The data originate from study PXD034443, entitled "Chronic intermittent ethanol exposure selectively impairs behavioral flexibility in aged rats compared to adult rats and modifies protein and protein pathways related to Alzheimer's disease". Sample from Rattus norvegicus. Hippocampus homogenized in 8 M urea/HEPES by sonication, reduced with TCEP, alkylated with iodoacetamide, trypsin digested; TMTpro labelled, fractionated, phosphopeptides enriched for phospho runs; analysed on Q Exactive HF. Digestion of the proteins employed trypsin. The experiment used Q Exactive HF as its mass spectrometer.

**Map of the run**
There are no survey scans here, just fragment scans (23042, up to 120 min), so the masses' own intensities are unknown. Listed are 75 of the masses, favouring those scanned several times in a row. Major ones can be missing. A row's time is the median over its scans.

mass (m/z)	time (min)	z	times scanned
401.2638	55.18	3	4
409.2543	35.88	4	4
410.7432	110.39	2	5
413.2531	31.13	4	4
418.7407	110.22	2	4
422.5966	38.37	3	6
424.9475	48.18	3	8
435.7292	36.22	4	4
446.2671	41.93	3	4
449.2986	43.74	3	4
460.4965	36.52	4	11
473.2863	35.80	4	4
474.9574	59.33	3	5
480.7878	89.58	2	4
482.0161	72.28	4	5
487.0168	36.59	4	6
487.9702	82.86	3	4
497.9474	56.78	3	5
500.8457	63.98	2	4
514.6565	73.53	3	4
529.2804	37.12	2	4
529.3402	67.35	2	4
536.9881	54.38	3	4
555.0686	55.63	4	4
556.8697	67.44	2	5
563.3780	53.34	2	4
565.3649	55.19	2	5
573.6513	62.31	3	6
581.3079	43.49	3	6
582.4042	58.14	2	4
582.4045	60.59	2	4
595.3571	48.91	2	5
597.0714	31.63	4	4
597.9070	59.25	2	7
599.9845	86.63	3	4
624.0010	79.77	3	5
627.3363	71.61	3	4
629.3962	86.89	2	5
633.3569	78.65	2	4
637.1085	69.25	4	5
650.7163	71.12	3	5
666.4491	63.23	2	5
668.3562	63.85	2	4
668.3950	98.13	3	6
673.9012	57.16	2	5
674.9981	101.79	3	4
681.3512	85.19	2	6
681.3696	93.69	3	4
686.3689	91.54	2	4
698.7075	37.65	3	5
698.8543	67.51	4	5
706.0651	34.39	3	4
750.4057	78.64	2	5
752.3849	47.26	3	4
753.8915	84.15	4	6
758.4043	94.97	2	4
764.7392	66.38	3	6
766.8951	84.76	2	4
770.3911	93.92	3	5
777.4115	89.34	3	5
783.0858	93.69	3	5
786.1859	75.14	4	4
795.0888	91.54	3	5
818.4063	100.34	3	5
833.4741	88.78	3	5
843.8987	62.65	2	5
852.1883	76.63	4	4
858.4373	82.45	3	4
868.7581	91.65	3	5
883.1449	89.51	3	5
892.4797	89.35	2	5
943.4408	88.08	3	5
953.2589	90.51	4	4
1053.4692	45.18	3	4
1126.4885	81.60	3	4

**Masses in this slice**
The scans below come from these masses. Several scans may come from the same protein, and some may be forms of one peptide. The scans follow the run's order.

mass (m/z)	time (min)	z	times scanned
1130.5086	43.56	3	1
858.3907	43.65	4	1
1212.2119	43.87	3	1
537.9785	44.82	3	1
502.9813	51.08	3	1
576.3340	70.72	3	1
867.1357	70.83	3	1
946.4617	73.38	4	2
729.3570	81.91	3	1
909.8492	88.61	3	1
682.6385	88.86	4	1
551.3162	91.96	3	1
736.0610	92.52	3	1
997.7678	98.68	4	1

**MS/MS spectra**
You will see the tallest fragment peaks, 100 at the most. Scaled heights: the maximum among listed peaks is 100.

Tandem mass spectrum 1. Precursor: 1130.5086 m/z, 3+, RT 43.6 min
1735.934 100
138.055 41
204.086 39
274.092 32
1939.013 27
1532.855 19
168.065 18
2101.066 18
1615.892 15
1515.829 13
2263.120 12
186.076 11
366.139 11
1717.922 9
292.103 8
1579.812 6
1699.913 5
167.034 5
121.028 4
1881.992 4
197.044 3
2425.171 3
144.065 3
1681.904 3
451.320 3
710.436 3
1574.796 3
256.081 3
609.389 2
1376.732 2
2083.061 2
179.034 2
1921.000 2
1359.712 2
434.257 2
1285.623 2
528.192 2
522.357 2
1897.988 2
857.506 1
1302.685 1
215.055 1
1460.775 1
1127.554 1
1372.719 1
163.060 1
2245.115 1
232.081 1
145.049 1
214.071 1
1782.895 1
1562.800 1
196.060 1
Ions assigned: 138.06 oxonium HexNAc fragment | 144.07 oxonium HexNAc fragment | 168.07 oxonium HexNAc-2H2O | 186.08 oxonium HexNAc-H2O | 204.09 oxonium HexNAc | 274.09 oxonium NeuAc-H2O | 292.10 oxonium NeuAc | 366.14 oxonium HexHexNAc | 434.26 b1 | 451.32 y1 | 522.36 y2 | 528.19 oxonium Hex2HexNAc | 609.39 y3 | 710.44 y4 | 857.51 y5 | 1532.86 Y0 | 1735.93 Y1 | 1881.99 Y1+Fuc | 1939.01 Y2 | 2101.07 Y3 | 2263.12 Y4 | 2425.17 Y5
Leading candidate: [TMTpro]-EQN[Glycan:HexNAc3Hex5Fuc1NeuAc1]FTSAK[TMTpro] (very likely, 90%)

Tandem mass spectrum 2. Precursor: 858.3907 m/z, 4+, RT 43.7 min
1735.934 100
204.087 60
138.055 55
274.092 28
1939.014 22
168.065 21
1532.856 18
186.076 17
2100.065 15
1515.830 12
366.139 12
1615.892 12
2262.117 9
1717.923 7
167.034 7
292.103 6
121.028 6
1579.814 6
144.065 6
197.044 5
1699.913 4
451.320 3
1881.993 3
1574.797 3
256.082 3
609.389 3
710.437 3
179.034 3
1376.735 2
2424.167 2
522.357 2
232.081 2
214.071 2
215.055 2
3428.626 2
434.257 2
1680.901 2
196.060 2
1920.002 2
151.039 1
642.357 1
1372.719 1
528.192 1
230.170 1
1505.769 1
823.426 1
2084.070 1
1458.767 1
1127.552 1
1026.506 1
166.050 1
Ions assigned: 138.06 oxonium HexNAc fragment | 144.07 oxonium HexNAc fragment | 168.07 oxonium HexNAc-2H2O | 186.08 oxonium HexNAc-H2O | 204.09 oxonium HexNAc | 274.09 oxonium NeuAc-H2O | 292.10 oxonium NeuAc | 366.14 oxonium HexHexNAc | 434.26 b1 | 451.32 y1 | 522.36 y2 | 528.19 oxonium Hex2HexNAc | 609.39 y3 | 710.44 y4 | 823.43 b4 | 1532.86 Y0 | 1735.93 Y1 | 1881.99 Y1+Fuc | 1939.01 Y2
Leading candidate: [TMTpro]-EQN[Glycan:HexNAc4Hex4Fuc1NeuAc1]FTSAK[TMTpro] (very likely, 90%)

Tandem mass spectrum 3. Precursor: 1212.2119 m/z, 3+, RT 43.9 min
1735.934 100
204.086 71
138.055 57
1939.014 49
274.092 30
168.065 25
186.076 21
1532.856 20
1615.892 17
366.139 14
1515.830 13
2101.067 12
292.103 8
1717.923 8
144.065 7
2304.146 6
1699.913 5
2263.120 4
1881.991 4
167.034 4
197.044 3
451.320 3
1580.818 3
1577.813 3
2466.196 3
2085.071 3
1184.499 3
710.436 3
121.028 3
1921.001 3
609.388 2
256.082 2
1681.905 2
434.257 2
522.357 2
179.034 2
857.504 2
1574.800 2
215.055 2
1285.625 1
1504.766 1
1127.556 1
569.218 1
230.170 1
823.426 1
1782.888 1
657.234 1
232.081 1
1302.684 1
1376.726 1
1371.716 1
Ions assigned: 138.06 oxonium HexNAc fragment | 144.07 oxonium HexNAc fragment | 168.07 oxonium HexNAc-2H2O | 186.08 oxonium HexNAc-H2O | 204.09 oxonium HexNAc | 274.09 oxonium NeuAc-H2O | 292.10 oxonium NeuAc | 366.14 oxonium HexHexNAc | 434.26 b1 | 451.32 y1 | 522.36 y2 | 609.39 y3 | 657.23 oxonium HexHexNAcNeuAc | 710.44 y4 | 823.43 b4 | 857.50 y5 | 1532.86 Y0 | 1735.93 Y1 | 1881.99 Y1+Fuc | 1939.01 Y2 | 2085.07 Y2+Fuc | 2101.07 Y3 | 2263.12 Y4
Leading candidate: [TMTpro]-EQN[Glycan:HexNAc5Hex4Fuc1NeuAc1]FTSAK[TMTpro] isolated at M+1 (very likely, 90%)

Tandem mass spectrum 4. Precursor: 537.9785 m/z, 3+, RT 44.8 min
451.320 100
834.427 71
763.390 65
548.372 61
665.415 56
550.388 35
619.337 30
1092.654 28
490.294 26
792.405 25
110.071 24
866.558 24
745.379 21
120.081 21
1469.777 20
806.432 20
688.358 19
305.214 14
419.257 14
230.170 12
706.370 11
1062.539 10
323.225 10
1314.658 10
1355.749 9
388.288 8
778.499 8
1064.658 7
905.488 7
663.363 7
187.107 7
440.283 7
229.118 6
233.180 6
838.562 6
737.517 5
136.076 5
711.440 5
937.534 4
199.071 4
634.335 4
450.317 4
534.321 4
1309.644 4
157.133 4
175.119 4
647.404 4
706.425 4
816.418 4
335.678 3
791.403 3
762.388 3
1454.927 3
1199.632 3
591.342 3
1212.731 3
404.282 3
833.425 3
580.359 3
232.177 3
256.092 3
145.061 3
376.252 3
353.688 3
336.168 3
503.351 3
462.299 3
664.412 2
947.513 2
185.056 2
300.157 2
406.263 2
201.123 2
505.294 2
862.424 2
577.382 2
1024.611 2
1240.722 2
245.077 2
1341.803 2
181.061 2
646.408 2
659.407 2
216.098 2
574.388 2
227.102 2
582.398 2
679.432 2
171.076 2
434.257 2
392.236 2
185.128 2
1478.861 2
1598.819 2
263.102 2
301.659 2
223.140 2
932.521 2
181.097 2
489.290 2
Ions assigned: 145.06 int. SG | 157.13 int. AI-CO | 185.13 int. AI | 201.12 int. ID-CO | 216.10 int. SGA | 229.12 int. ID | 300.16 int. AID | 305.21 whole tag | 419.26 b1 | 451.32 y1 | 462.30 a2 | 490.29 b2 | 550.39 y2 | 591.34 a3 | 619.34 b3 | 647.40 y3-H2O | 665.42 y3 | 688.36 b4-H2O | 706.37 b4 | 745.38 b5-H2O | 763.39 b5 | 778.50 y4 | 806.43 a6 | 816.42 b6-H2O | 834.43 b6 | 947.51 b7 | 1062.54 b8
Leading candidate: [TMTpro]-NAESGAIDVK[TMTpro] (near certain, 99%)

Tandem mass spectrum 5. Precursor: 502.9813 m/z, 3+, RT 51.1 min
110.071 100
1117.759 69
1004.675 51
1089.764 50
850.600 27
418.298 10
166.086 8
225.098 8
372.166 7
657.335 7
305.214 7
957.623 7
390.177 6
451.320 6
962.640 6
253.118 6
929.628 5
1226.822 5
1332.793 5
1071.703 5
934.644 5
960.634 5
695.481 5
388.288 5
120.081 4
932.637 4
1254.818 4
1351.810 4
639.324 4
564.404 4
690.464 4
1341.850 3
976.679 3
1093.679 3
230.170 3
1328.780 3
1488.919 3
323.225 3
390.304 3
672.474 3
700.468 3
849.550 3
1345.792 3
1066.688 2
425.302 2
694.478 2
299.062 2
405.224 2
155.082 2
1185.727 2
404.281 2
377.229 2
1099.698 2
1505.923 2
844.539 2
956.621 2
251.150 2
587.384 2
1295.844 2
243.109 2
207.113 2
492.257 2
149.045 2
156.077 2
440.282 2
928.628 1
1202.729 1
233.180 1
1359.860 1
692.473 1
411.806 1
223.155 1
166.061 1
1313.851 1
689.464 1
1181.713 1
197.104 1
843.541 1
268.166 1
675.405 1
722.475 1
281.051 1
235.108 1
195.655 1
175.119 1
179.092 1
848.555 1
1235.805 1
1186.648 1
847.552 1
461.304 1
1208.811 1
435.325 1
Ions assigned: 110.07 imm H | 120.08 imm F | 155.08 int. PG | 166.09 y1 | 197.10 int. HS-CO | 223.16 int. LH-CO | 225.10 int. HS | 235.11 y2-H2O | 251.15 int. LH | 253.12 y2 | 268.17 int. PGL | 305.21 whole tag | 372.17 y3-H2O | 390.18 y3 | 390.30 a1 | 405.22 int. PGLH | 418.30 b1 | 492.26 int. PGLHS | 587.38 int. K[TMTpro]PG | 639.32 y6-H2O | 657.34 y6 | 700.47 int. K[TMTpro]PGL | 850.60 b2 | 976.68 a4 | 1004.68 b4 | 1089.76 a5 | 1117.76 b5 | 1226.82 a6 | 1254.82 b6 | 1313.85 a7 | 1341.85 b7
Leading candidate: [TMTpro]-IK[TMTpro]PGLHSF (near certain, 99%)

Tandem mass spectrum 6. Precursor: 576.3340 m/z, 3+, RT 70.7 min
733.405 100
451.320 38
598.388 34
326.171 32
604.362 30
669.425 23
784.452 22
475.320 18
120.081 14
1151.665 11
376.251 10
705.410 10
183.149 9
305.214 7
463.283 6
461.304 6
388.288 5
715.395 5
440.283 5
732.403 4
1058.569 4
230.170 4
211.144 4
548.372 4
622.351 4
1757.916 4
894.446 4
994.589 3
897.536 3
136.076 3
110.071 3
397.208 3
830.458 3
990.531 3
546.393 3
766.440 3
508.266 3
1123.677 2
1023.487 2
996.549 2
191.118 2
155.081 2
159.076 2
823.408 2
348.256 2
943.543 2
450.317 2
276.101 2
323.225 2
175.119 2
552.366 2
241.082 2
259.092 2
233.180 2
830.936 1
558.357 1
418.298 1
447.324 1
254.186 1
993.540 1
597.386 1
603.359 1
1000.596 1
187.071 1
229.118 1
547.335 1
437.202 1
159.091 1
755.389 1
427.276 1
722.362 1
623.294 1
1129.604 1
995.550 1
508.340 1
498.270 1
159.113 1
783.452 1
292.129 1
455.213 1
Ions assigned: 120.08 imm F | 159.08 int. N[Deamidated]A-CO | 183.15 int. PL-CO | 187.07 int. N[Deamidated]A | 211.14 int. PL | 229.12 int. VE | 241.08 int. EE-H2O | 259.09 int. EE | 305.21 whole tag | 326.17 int. PLN[Deamidated] | 348.26 a1 | 376.25 b1 | 397.21 int. PLN[Deamidated]A | 447.32 a2 | 451.32 y1 | 455.21 int. VEEP | 475.32 b2 | 598.39 y2 | 604.36 b3 | 669.43 y3 | 705.41 a4 | 715.40 b4-H2O | 733.41 b4 | 766.44 y4-H2O | 784.45 y4 | 830.46 b5 | 897.54 y5 | 943.54 b6 | 994.59 y6 | 1058.57 b7 | 1129.60 b8
Leading candidate: [TMTpro]-AVEEPLN[Deamidated]AFK[TMTpro] (near certain, 99%)

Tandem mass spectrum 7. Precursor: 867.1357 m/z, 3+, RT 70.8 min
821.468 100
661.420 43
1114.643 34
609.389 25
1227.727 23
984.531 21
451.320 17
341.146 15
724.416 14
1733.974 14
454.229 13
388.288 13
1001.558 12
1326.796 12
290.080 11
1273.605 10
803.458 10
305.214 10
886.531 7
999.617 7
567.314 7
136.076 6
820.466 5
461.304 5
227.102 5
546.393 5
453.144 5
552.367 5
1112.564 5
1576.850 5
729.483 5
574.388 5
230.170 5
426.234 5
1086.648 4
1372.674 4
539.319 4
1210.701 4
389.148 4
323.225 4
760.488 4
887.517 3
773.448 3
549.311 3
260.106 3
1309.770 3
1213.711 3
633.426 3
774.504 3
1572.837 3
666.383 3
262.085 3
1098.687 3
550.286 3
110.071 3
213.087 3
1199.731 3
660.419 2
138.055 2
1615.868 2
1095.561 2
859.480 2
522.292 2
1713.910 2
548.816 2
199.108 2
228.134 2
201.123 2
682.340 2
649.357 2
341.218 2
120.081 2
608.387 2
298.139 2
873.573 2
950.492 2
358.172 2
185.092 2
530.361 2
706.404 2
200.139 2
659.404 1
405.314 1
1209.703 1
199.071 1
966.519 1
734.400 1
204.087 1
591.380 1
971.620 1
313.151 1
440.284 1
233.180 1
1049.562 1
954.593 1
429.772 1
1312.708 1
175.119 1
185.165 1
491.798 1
Ions assigned: 136.08 imm Y | 185.09 int. PD-CO | 199.11 int. PE-CO | 200.14 int. NL-CO | 201.12 a2 | 213.09 int. PD | 227.10 int. PE | 228.13 int. NL | 260.11 int. VC[Carbamidomethyl] | 262.09 int. C[Carbamidomethyl]E-CO | 290.08 int. C[Carbamidomethyl]E | 305.21 whole tag | 341.15 int. PEN | 341.22 int. NLL | 389.15 int. VC[Carbamidomethyl]E | 440.28 int. NLLV | 451.32 y1 | 453.14 int. C[Carbamidomethyl]EY | 454.23 int. PENL | 530.36 int. K[TMTpro]P | 546.39 int. IK[TMTpro] | 548.82 b7-H2O++ | 549.31 b7-NH3++ | 552.37 y2 | 567.31 int. PENLL | 591.38 y3-H2O | 609.39 y3 | 633.43 a3 | 659.40 int. K[TMTpro]PE | 661.42 b3 | 666.38 int. PENLLV | 706.40 y4-H2O | 724.42 y4 | 773.45 int. K[TMTpro]PEN | 803.46 y5-H2O | 821.47 y5 | 887.52 b5 | 966.52 y6-H2O | 984.53 y6 | 1001.56 b6 | 1086.65 a7 | 1095.56 y7-H2O | 1114.64 b7 | 1199.73 a8 | 1210.70 b8-NH3 | 1227.73 b8 | 1273.61 y8 | 1309.77 b9-NH3 | 1326.80 b9 | 1372.67 y9 | 1615.87 b11
Leading candidate: DIK[TMTpro]PENLLVC[Carbamidomethyl]EYPDGTK[TMTpro] (near certain, 99%)

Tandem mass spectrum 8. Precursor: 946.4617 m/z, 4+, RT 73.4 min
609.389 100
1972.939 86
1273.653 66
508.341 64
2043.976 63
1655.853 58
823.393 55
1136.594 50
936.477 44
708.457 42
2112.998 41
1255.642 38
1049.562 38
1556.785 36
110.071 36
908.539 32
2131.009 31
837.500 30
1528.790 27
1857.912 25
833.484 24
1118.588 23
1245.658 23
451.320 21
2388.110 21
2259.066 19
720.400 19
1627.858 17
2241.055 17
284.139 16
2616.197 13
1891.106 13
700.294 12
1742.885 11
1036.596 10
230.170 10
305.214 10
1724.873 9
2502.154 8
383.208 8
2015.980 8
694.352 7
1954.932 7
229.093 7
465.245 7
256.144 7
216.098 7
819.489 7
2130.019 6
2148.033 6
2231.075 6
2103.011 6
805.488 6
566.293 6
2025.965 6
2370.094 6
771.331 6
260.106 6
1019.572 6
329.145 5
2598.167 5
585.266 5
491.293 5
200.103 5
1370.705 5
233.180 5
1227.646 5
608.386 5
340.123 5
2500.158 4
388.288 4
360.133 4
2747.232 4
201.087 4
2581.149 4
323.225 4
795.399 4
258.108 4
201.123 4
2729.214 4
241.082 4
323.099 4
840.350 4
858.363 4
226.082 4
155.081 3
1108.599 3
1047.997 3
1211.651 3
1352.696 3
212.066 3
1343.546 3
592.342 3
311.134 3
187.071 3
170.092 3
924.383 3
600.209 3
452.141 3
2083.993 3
Ions assigned: 110.07 imm H | 187.07 int. GE | 200.10 int. QA | 201.09 int. AE | 201.12 int. LS | 216.10 int. SQ | 229.09 int. NN | 256.14 int. PW-CO | 258.11 int. QE | 260.11 int. MQ | 284.14 int. PW | 305.21 whole tag | 311.13 int. QAE-H2O | 329.15 int. QAE | 360.13 int. NNM | 383.21 int. PWV | 451.32 y1 | 465.25 b1 | 508.34 y2 | 566.29 b2 | 585.27 int. PWVSD | 609.39 y3 | 694.35 b4 | 700.29 int. PWVSDD | 708.46 y4 | 795.40 a5 | 819.49 y5-H2O | 823.39 b5 | 837.50 y5 | 908.54 y6 | 936.48 b6 | 1019.57 y7-NH3 | 1036.60 y7 | 1049.56 b7 | 1108.60 a8 | 1118.59 b8-H2O | 1136.59 b8 | 1245.66 a9 | 1255.64 b9-H2O | 1273.65 b9 | 1352.70 b10-H2O | 1370.71 b10 | 1528.79 a11 | 1556.79 b11 | 1627.86 a12 | 1655.85 b12 | 1724.87 b13-H2O | 1742.89 b13 | 1857.91 b14 | 1954.93 b15-H2O | 1972.94 b15 | 2015.98 a16 | 2025.97 b16-H2O | 2043.98 b16 | 2103.01 a17 | 2113.00 b17-H2O | 2131.01 b17 | 2231.08 a18 | 2241.06 b18-H2O | 2259.07 b18 | 2370.09 b19-H2O | 2388.11 b19 | 2502.15 b20 | 2598.17 b21-H2O | 2616.20 b21 | 2729.21 b22-H2O | 2747.23 b22
Leading candidate: [TMTpro]-C[Carbamidomethyl]TAGEILSHPWVSDDASQENNMQAEVTGK[TMTpro] (near certain, 99%)

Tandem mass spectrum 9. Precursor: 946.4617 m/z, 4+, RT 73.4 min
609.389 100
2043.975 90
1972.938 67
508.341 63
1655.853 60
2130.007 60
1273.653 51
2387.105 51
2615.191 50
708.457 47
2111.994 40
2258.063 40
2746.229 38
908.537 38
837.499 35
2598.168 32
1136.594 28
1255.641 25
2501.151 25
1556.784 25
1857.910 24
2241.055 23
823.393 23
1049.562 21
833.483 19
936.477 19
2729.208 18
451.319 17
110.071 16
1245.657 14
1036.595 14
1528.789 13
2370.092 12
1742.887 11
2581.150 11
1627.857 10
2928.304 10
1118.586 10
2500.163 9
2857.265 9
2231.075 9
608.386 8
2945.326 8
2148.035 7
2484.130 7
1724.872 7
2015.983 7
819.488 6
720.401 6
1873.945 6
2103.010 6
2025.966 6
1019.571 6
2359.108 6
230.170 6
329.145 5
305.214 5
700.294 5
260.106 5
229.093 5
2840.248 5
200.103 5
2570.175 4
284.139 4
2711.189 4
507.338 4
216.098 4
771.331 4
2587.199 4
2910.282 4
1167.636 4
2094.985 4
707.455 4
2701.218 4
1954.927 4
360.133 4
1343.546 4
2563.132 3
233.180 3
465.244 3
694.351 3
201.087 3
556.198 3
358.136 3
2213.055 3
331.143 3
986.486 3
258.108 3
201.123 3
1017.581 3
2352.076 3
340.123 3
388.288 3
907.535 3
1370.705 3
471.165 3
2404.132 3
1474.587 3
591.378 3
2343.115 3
Same precursor as scan 8 and at about the same time. Shared peaks include scan 8's b16, y1, y2, y3, y4, y5, y6 and y7.
Ions assigned: 110.07 imm H | 200.10 int. QA | 201.09 int. AE | 201.12 int. LS | 216.10 int. SQ | 229.09 int. NN | 258.11 int. QE | 260.11 int. MQ | 284.14 int. PW | 305.21 whole tag | 329.15 int. QAE | 331.14 int. MQA | 340.12 int. ENN-H2O | 358.14 int. ENN | 360.13 int. NNM | 451.32 y1 | 465.24 b1 | 508.34 y2 | 591.38 y3-H2O | 609.39 y3 | 694.35 b4 | 700.29 int. PWVSDD | 708.46 y4 | 819.49 y5-H2O | 823.39 b5 | 837.50 y5 | 908.54 y6 | 936.48 b6 | 1019.57 y7-NH3 | 1036.60 y7 | 1049.56 b7 | 1118.59 b8-H2O | 1136.59 b8 | 1167.64 y8 | 1245.66 a9 | 1255.64 b9-H2O | 1273.65 b9 | 1370.71 b10 | 1528.79 a11 | 1556.78 b11 | 1627.86 a12 | 1655.85 b12 | 1724.87 b13-H2O | 1742.89 b13 | 1857.91 b14 | 1954.93 b15-H2O | 1972.94 b15 | 2015.98 a16 | 2025.97 b16-H2O | 2043.98 b16 | 2241.06 b18-H2O | 2370.09 b19-H2O | 2484.13 b20-H2O | 2598.17 b21-H2O | 2729.21 b22-H2O | 2857.27 b23-H2O | 2928.30 b24-H2O
Leading candidate: [TMTpro]-C[Carbamidomethyl]TAGEILSHPWVSDDASQENNMQAEVTGK[TMTpro] (near certain, 99%)

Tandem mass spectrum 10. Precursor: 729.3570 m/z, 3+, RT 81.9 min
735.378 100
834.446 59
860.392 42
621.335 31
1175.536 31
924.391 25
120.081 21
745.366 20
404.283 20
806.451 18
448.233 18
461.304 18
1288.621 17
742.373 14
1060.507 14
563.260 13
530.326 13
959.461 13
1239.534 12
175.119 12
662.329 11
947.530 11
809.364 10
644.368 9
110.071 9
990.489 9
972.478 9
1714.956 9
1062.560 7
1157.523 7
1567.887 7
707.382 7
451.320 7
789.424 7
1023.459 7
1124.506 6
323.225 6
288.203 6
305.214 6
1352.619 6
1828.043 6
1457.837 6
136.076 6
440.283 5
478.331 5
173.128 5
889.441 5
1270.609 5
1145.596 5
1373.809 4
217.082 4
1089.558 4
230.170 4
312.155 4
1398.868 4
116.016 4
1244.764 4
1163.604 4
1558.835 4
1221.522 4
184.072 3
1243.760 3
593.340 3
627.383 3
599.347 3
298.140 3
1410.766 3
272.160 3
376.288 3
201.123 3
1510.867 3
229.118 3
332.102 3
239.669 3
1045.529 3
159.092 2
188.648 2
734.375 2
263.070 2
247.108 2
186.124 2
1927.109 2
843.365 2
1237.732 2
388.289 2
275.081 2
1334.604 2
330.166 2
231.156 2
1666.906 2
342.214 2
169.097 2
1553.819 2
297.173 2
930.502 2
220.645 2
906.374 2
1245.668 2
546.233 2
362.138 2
Ions assigned: 173.13 int. TV-CO | 175.12 y1 | 201.12 int. TV | 217.08 int. DT | 229.12 int. LD | 263.07 int. DM[Oxidation] | 275.08 int. C[Carbamidomethyl]N | 288.20 y2 | 305.21 whole tag | 312.16 int. LDT-H2O | 330.17 int. LDT | 332.10 int. GC[Carbamidomethyl]N | 362.14 int. VDM[Oxidation] | 376.29 a1 | 404.28 b1 | 448.23 y3 | 461.30 b2 | 546.23 y4-NH3 | 563.26 y4 | 593.34 a3 | 621.34 b3 | 662.33 y5 | 707.38 a4 | 735.38 b4 | 745.37 y6-CH4SO | 806.45 a5 | 809.36 y6 | 834.45 b5 | 860.39 y7-CH4SO | 906.37 y7-H2O | 924.39 y7 | 930.50 b6-NH3 | 947.53 b6 | 959.46 y8-CH4SO | 1023.46 y8 | 1045.53 b7-NH3 | 1060.51 y9-CH4SO | 1062.56 b7 | 1124.51 y9 | 1145.60 b8-H2O | 1163.60 b8 | 1175.54 y10-CH4SO | 1221.52 y10-H2O | 1239.53 y10 | 1288.62 y11-CH4SO | 1334.60 y11-H2O | 1352.62 y11
Leading candidate: [TMTpro]-VGC[Carbamidomethyl]NVLDTVDM[Oxidation]VDC[Carbamidomethyl]LR (near certain, 99%)

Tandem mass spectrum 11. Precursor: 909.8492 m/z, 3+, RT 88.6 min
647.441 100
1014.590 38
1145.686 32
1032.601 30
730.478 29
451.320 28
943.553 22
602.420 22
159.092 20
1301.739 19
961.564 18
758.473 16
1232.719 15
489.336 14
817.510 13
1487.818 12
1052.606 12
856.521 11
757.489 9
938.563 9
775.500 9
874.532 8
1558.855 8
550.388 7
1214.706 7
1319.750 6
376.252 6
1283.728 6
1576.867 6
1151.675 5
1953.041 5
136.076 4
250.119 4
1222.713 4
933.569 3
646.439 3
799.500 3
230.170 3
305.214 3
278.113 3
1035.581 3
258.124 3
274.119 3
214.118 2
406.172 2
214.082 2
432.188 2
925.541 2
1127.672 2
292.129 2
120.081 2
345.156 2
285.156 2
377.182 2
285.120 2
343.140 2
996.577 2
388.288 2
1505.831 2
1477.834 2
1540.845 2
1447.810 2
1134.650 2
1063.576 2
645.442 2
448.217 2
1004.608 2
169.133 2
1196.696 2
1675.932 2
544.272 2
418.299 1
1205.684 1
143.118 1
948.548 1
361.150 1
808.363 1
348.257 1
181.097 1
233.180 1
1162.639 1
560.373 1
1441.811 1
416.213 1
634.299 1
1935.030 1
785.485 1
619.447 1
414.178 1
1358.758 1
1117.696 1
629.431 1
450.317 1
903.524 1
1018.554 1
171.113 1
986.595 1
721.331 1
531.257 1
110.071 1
Ions assigned: 136.08 imm Y | 143.12 int. AV-CO | 159.09 imm W | 171.11 int. AV | 214.12 int. VN | 250.12 int. NY-CO | 258.12 int. WA | 274.12 int. SW | 278.11 int. NY | 285.16 int. AVN | 292.13 int. YQ | 305.21 whole tag | 343.14 int. SSW-H2O | 345.16 int. SWA | 348.26 a1 | 361.15 int. SSW | 376.25 b1 | 377.18 int. VNY | 406.17 int. NYQ | 432.19 int. SSWA | 448.22 int. AVNY | 451.32 y1 | 489.34 b2 | 550.39 y2 | 602.42 b3 | 629.43 y3-H2O | 647.44 y3 | 730.48 b4 | 757.49 y4-H2O | 758.47 y4-NH3 | 775.50 y4 | 799.50 b5-H2O | 817.51 b5 | 856.52 b6-H2O | 874.53 b6 | 933.57 a7 | 938.56 y5 | 943.55 b7-H2O | 961.56 b7 | 1004.61 a8 | 1014.59 b8-H2O | 1032.60 b8 | 1035.58 y6-NH3 | 1052.61 y6 | 1117.70 a9 | 1127.67 b9-H2O | 1134.65 y7-NH3 | 1145.69 b9 | 1151.68 y7 | 1205.68 y8-NH3 | 1214.71 b10-H2O | 1222.71 y8 | 1232.72 b10 | 1301.74 b11-H2O | 1319.75 b11 | 1477.83 a12 | 1487.82 b12-H2O | 1505.83 b12 | 1558.86 b13-H2O | 1576.87 b13 | 1675.93 b14 | 1935.03 b16-H2O | 1953.04 b16
Leading candidate: [TMTpro]-AIIQSGSALSSWAVNYQPVK[TMTpro] (near certain, 99%)

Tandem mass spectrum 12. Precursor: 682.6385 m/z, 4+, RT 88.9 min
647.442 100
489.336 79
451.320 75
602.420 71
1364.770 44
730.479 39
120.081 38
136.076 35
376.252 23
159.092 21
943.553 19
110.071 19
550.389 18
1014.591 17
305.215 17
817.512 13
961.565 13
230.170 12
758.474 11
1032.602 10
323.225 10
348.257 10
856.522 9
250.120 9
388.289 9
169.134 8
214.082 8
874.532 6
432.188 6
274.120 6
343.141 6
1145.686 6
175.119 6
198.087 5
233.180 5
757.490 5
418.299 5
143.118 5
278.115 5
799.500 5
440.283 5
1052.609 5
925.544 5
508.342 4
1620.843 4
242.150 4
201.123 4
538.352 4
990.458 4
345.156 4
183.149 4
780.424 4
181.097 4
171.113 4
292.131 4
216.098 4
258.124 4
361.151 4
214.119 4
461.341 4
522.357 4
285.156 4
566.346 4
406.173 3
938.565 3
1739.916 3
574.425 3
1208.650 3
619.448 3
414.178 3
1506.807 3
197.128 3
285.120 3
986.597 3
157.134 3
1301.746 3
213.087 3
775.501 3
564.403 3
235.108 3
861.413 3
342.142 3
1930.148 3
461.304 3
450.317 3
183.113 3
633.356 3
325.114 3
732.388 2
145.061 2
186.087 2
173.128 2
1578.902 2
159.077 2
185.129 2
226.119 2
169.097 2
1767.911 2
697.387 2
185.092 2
Same neutral mass as scan 11, in a different charge state and at about the same time. Shared peaks include that scan's b8, b9, y1, y2, y3, y4, y5 and y6.
Ions assigned: 136.08 imm Y | 143.12 int. AV-CO | 145.06 int. SG | 157.13 int. AL-CO | 159.08 int. SA | 159.09 imm W | 169.13 int. PV-CO | 171.11 int. AV | 173.13 int. LS-CO | 183.11 int. LS-H2O | 185.13 int. AL | 197.13 int. PV | 198.09 int. QS-H2O | 201.12 int. LS | 214.12 int. VN | 216.10 int. QS | 226.12 int. QP | 242.15 int. IQ | 250.12 int. NY-CO | 258.12 int. WA | 274.12 int. SW | 278.12 int. NY | 285.16 int. AVN | 292.13 int. YQ | 305.22 whole tag | 343.14 int. SSW-H2O | 345.16 int. SWA | 348.26 a1 | 361.15 int. SSW | 376.25 b1 | 406.17 int. NYQ | 432.19 int. SSWA | 451.32 y1 | 461.34 a2 | 489.34 b2 | 550.39 y2 | 574.43 a3 | 602.42 b3 | 647.44 y3 | 730.48 b4 | 757.49 y4-H2O | 758.47 y4-NH3 | 775.50 y4 | 799.50 b5-H2O | 817.51 b5 | 856.52 b6-H2O | 874.53 b6 | 938.57 y5 | 943.55 b7-H2O | 961.57 b7 | 1014.59 b8-H2O | 1032.60 b8 | 1052.61 y6 | 1145.69 b9 | 1301.75 b11-H2O
Leading candidate: [TMTpro]-AIIQSGSALSSWAVNYQPVK[TMTpro] (near certain, 99%)

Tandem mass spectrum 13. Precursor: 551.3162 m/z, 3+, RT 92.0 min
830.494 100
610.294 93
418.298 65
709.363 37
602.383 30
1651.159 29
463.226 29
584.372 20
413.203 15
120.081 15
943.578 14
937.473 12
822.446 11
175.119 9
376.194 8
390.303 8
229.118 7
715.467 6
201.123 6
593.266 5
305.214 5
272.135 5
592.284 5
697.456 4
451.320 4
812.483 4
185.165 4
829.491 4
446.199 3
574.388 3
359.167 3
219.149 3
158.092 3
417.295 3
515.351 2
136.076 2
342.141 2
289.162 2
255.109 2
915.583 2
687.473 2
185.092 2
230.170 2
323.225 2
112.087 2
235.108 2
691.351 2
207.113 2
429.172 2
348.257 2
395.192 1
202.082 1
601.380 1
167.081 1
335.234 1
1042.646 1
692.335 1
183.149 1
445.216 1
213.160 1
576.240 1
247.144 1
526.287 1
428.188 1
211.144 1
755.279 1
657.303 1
Ions assigned: 112.09 imm R-NH3 | 120.08 imm F | 158.09 y1-NH3 | 167.08 int. PS-H2O | 175.12 y1 | 185.09 int. PS | 185.17 int. LV-CO | 201.12 int. SL | 202.08 int. SN | 207.11 int. FS-CO | 213.16 int. LV | 219.15 int. VF-CO | 229.12 int. LD | 235.11 int. FS | 247.14 int. VF | 272.14 y2-NH3 | 289.16 y2 | 305.21 whole tag | 359.17 y3-NH3 | 376.19 y3 | 390.30 a1 | 413.20 int. PSLD | 418.30 b1 | 445.22 y4-H2O | 446.20 y4-NH3 | 463.23 y4 | 515.35 b2 | 526.29 int. PSLDL | 574.39 a3 | 584.37 b3-H2O | 592.28 y5-H2O | 593.27 y5-NH3 | 602.38 b3 | 610.29 y5 | 687.47 a4 | 691.35 y6-H2O | 692.34 y6-NH3 | 697.46 b4-H2O | 709.36 y6 | 715.47 b4 | 812.48 b5-H2O | 822.45 y7 | 830.49 b5 | 915.58 a6 | 937.47 y8 | 943.58 b6 | 1042.65 b7
Leading candidate: [TMTpro]-LPSLDLVFSSNR (near certain, 99%)

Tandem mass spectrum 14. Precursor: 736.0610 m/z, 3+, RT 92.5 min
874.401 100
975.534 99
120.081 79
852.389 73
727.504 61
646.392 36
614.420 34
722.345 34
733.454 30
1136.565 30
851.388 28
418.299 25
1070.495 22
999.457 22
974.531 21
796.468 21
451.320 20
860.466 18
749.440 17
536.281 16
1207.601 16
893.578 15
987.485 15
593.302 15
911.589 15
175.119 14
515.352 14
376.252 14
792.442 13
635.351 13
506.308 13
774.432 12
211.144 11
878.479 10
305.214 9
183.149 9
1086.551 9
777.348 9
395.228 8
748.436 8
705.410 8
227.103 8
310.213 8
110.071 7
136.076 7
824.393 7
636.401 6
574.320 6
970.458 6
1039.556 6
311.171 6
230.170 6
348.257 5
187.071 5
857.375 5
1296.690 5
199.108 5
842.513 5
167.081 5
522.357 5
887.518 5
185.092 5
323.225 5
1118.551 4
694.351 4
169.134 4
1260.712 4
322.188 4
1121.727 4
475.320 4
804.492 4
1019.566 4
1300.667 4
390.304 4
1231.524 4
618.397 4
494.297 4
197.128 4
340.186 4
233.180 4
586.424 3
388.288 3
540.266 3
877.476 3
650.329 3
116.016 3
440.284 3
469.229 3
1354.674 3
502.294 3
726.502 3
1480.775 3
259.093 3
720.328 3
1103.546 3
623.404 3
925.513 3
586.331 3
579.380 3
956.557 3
Ions assigned: 120.08 imm F | 175.12 y1 | 305.21 whole tag | 390.30 a1 | 418.30 b1 | 515.35 b2 | 586.33 y5-CH4SO | 618.40 a3 | 646.39 b3 | 650.33 y5 | 796.47 y7-CH4SO | 842.51 b5 | 860.47 y7 | 925.51 y8-CH4SO | 956.56 b6 | 1039.56 y9-CH4SO | 1103.55 y9 | 1300.67 y11-CH4SO
Leading candidate: [TMTpro]-IPMPVNFNEPLSM[Oxidation]LQR (near certain, 99%)
Probable second peptide in the scan: [TMTpro]-AC[Carbamidomethyl]GEEFAC[Carbamidomethyl]PELEALFR, 3+, precursor 735.02. Ions: 322.19 y2 | 506.31 y4 | 536.28 b2 | 593.30 b3 | 635.35 y5 | 722.35 b4 | 748.44 y6 | 851.39 b5 | 877.48 y7 | 974.53 y8

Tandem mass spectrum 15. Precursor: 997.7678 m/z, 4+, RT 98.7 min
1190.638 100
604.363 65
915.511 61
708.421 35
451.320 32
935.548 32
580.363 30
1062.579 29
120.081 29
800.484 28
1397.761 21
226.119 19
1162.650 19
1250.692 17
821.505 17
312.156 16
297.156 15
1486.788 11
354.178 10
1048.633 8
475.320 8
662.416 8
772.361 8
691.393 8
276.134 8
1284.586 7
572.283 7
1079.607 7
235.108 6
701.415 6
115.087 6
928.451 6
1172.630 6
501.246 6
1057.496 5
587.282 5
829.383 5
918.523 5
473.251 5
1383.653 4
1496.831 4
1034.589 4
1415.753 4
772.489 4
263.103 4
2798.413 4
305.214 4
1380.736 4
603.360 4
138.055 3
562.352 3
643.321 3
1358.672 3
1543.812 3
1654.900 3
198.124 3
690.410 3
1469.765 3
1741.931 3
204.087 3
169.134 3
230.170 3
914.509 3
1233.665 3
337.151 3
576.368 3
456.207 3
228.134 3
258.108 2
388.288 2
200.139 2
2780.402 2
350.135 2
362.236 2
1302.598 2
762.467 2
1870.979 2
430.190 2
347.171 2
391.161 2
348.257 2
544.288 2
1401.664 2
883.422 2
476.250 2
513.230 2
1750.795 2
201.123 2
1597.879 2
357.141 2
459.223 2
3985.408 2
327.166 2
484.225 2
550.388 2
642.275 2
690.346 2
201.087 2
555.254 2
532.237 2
Ions assigned: 120.08 imm F | 198.12 int. QP-CO | 200.14 int. IN-CO | 201.09 int. AE | 201.12 int. TV | 226.12 int. QP | 228.13 int. IN | 235.11 int. FS | 258.11 int. QE | 263.10 int. DF | 276.13 int. FQ | 297.16 int. PQA | 305.21 whole tag | 312.16 int. PVD | 347.17 int. AGFA | 350.14 int. FSD | 354.18 int. QPQ | 362.24 b1 | 391.16 int. DFQ | 451.32 y1 | 459.22 int. PVDF | 475.32 b2 | 501.25 int. FQPQ | 562.35 y2-H2O | 572.28 int. PQAGFA | 576.37 a3 | 580.36 y2 | 587.28 int. PVDFQ | 604.36 b3 | 690.41 y3-H2O | 691.39 y3-NH3 | 701.42 b4 | 708.42 y3 | 772.49 a5 | 800.48 b5 | 821.51 y4 | 915.51 b6 | 918.52 y5-NH3 | 935.55 y5 | 1034.59 a7 | 1048.63 y6 | 1062.58 b7 | 1162.65 a8 | 1172.63 b8-H2O | 1190.64 b8 | 1233.67 y8-NH3 | 1250.69 y8 | 1380.74 y9-NH3 | 1397.76 y9 | 1415.75 b10 | 1469.77 b11-NH3 | 1486.79 b11 | 1496.83 y10 | 1543.81 b12 | 1597.88 y11 | 1654.90 y12 | 1741.93 y13 | 1870.98 y14 | 2780.40 y24-H2O | 2798.41 y24
Leading candidate: [TMTpro]-GLEPVDFQPQAGFAAEGVESGTVFSDINLQEK[TMTpro] (near certain, 99%)

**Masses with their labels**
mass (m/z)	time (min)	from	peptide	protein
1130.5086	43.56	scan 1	[TMTpro]-EQN[Glycan:HexNAc3Hex5Fuc1NeuAc1]FTSAK[TMTpro]	Cd47 (or a close relative)
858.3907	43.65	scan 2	[TMTpro]-EQN[Glycan:HexNAc4Hex4Fuc1NeuAc1]FTSAK[TMTpro]	Cd47 (or a close relative)
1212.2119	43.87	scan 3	[TMTpro]-EQN[Glycan:HexNAc5Hex4Fuc1NeuAc1]FTSAK[TMTpro] isolated at M+1	Cd47 (or a close relative)
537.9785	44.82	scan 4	[TMTpro]-NAESGAIDVK[TMTpro]	C9orf72
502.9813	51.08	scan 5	[TMTpro]-IK[TMTpro]PGLHSF	C9orf72
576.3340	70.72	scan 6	[TMTpro]-AVEEPLN[Deamidated]AFK[TMTpro]	Cd47 (or a close relative)
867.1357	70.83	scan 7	DIK[TMTpro]PENLLVC[Carbamidomethyl]EYPDGTK[TMTpro]	Dclk2
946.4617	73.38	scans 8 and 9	[TMTpro]-C[Carbamidomethyl]TAGEILSHPWVSDDASQENNMQAEVTGK[TMTpro]	Dclk2
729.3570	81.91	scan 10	[TMTpro]-VGC[Carbamidomethyl]NVLDTVDM[Oxidation]VDC[Carbamidomethyl]LR	Nlgn3
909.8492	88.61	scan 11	[TMTpro]-AIIQSGSALSSWAVNYQPVK[TMTpro]	Nlgn3
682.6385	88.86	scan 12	[TMTpro]-AIIQSGSALSSWAVNYQPVK[TMTpro]	Nlgn3
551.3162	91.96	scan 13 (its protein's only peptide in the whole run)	[TMTpro]-LPSLDLVFSSNR	Bltp1 (rests on one peptide)
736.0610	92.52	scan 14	[TMTpro]-IPMPVNFNEPLSM[Oxidation]LQR	Osbp
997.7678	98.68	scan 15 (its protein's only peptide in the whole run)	[TMTpro]-GLEPVDFQPQAGFAAEGVESGTVFSDINLQEK[TMTpro]	Czib (rests on one peptide)

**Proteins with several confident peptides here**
- Scans 1, 2, 3 and 6: 2 peptides of Isoform 2 of Leukocyte surface antigen CD47 (Cd47, P97829-2). These scans cover residues 75-82 and 300-309 of its 318 residues. Each could also come from a close relative.
- Scans 4 and 5: 2 peptides of Guanine nucleotide exchange factor C9orf72 homolog (C9orf72, Q66HC3). These scans cover residues 74-83 and 455-462 of its 481 residues.
- Scans 7, 8 and 9: 2 peptides of Serine/threonine-protein kinase DCLK2 (Dclk2, Q5MPA9). These scans cover residues 530-546 and 655-683 of its 767 residues.
- Scans 10, 11 and 12: 2 peptides of Neuroligin-3 (Nlgn3, Q62889). These scans cover residues 310-329 and 338-353 of its 848 residues.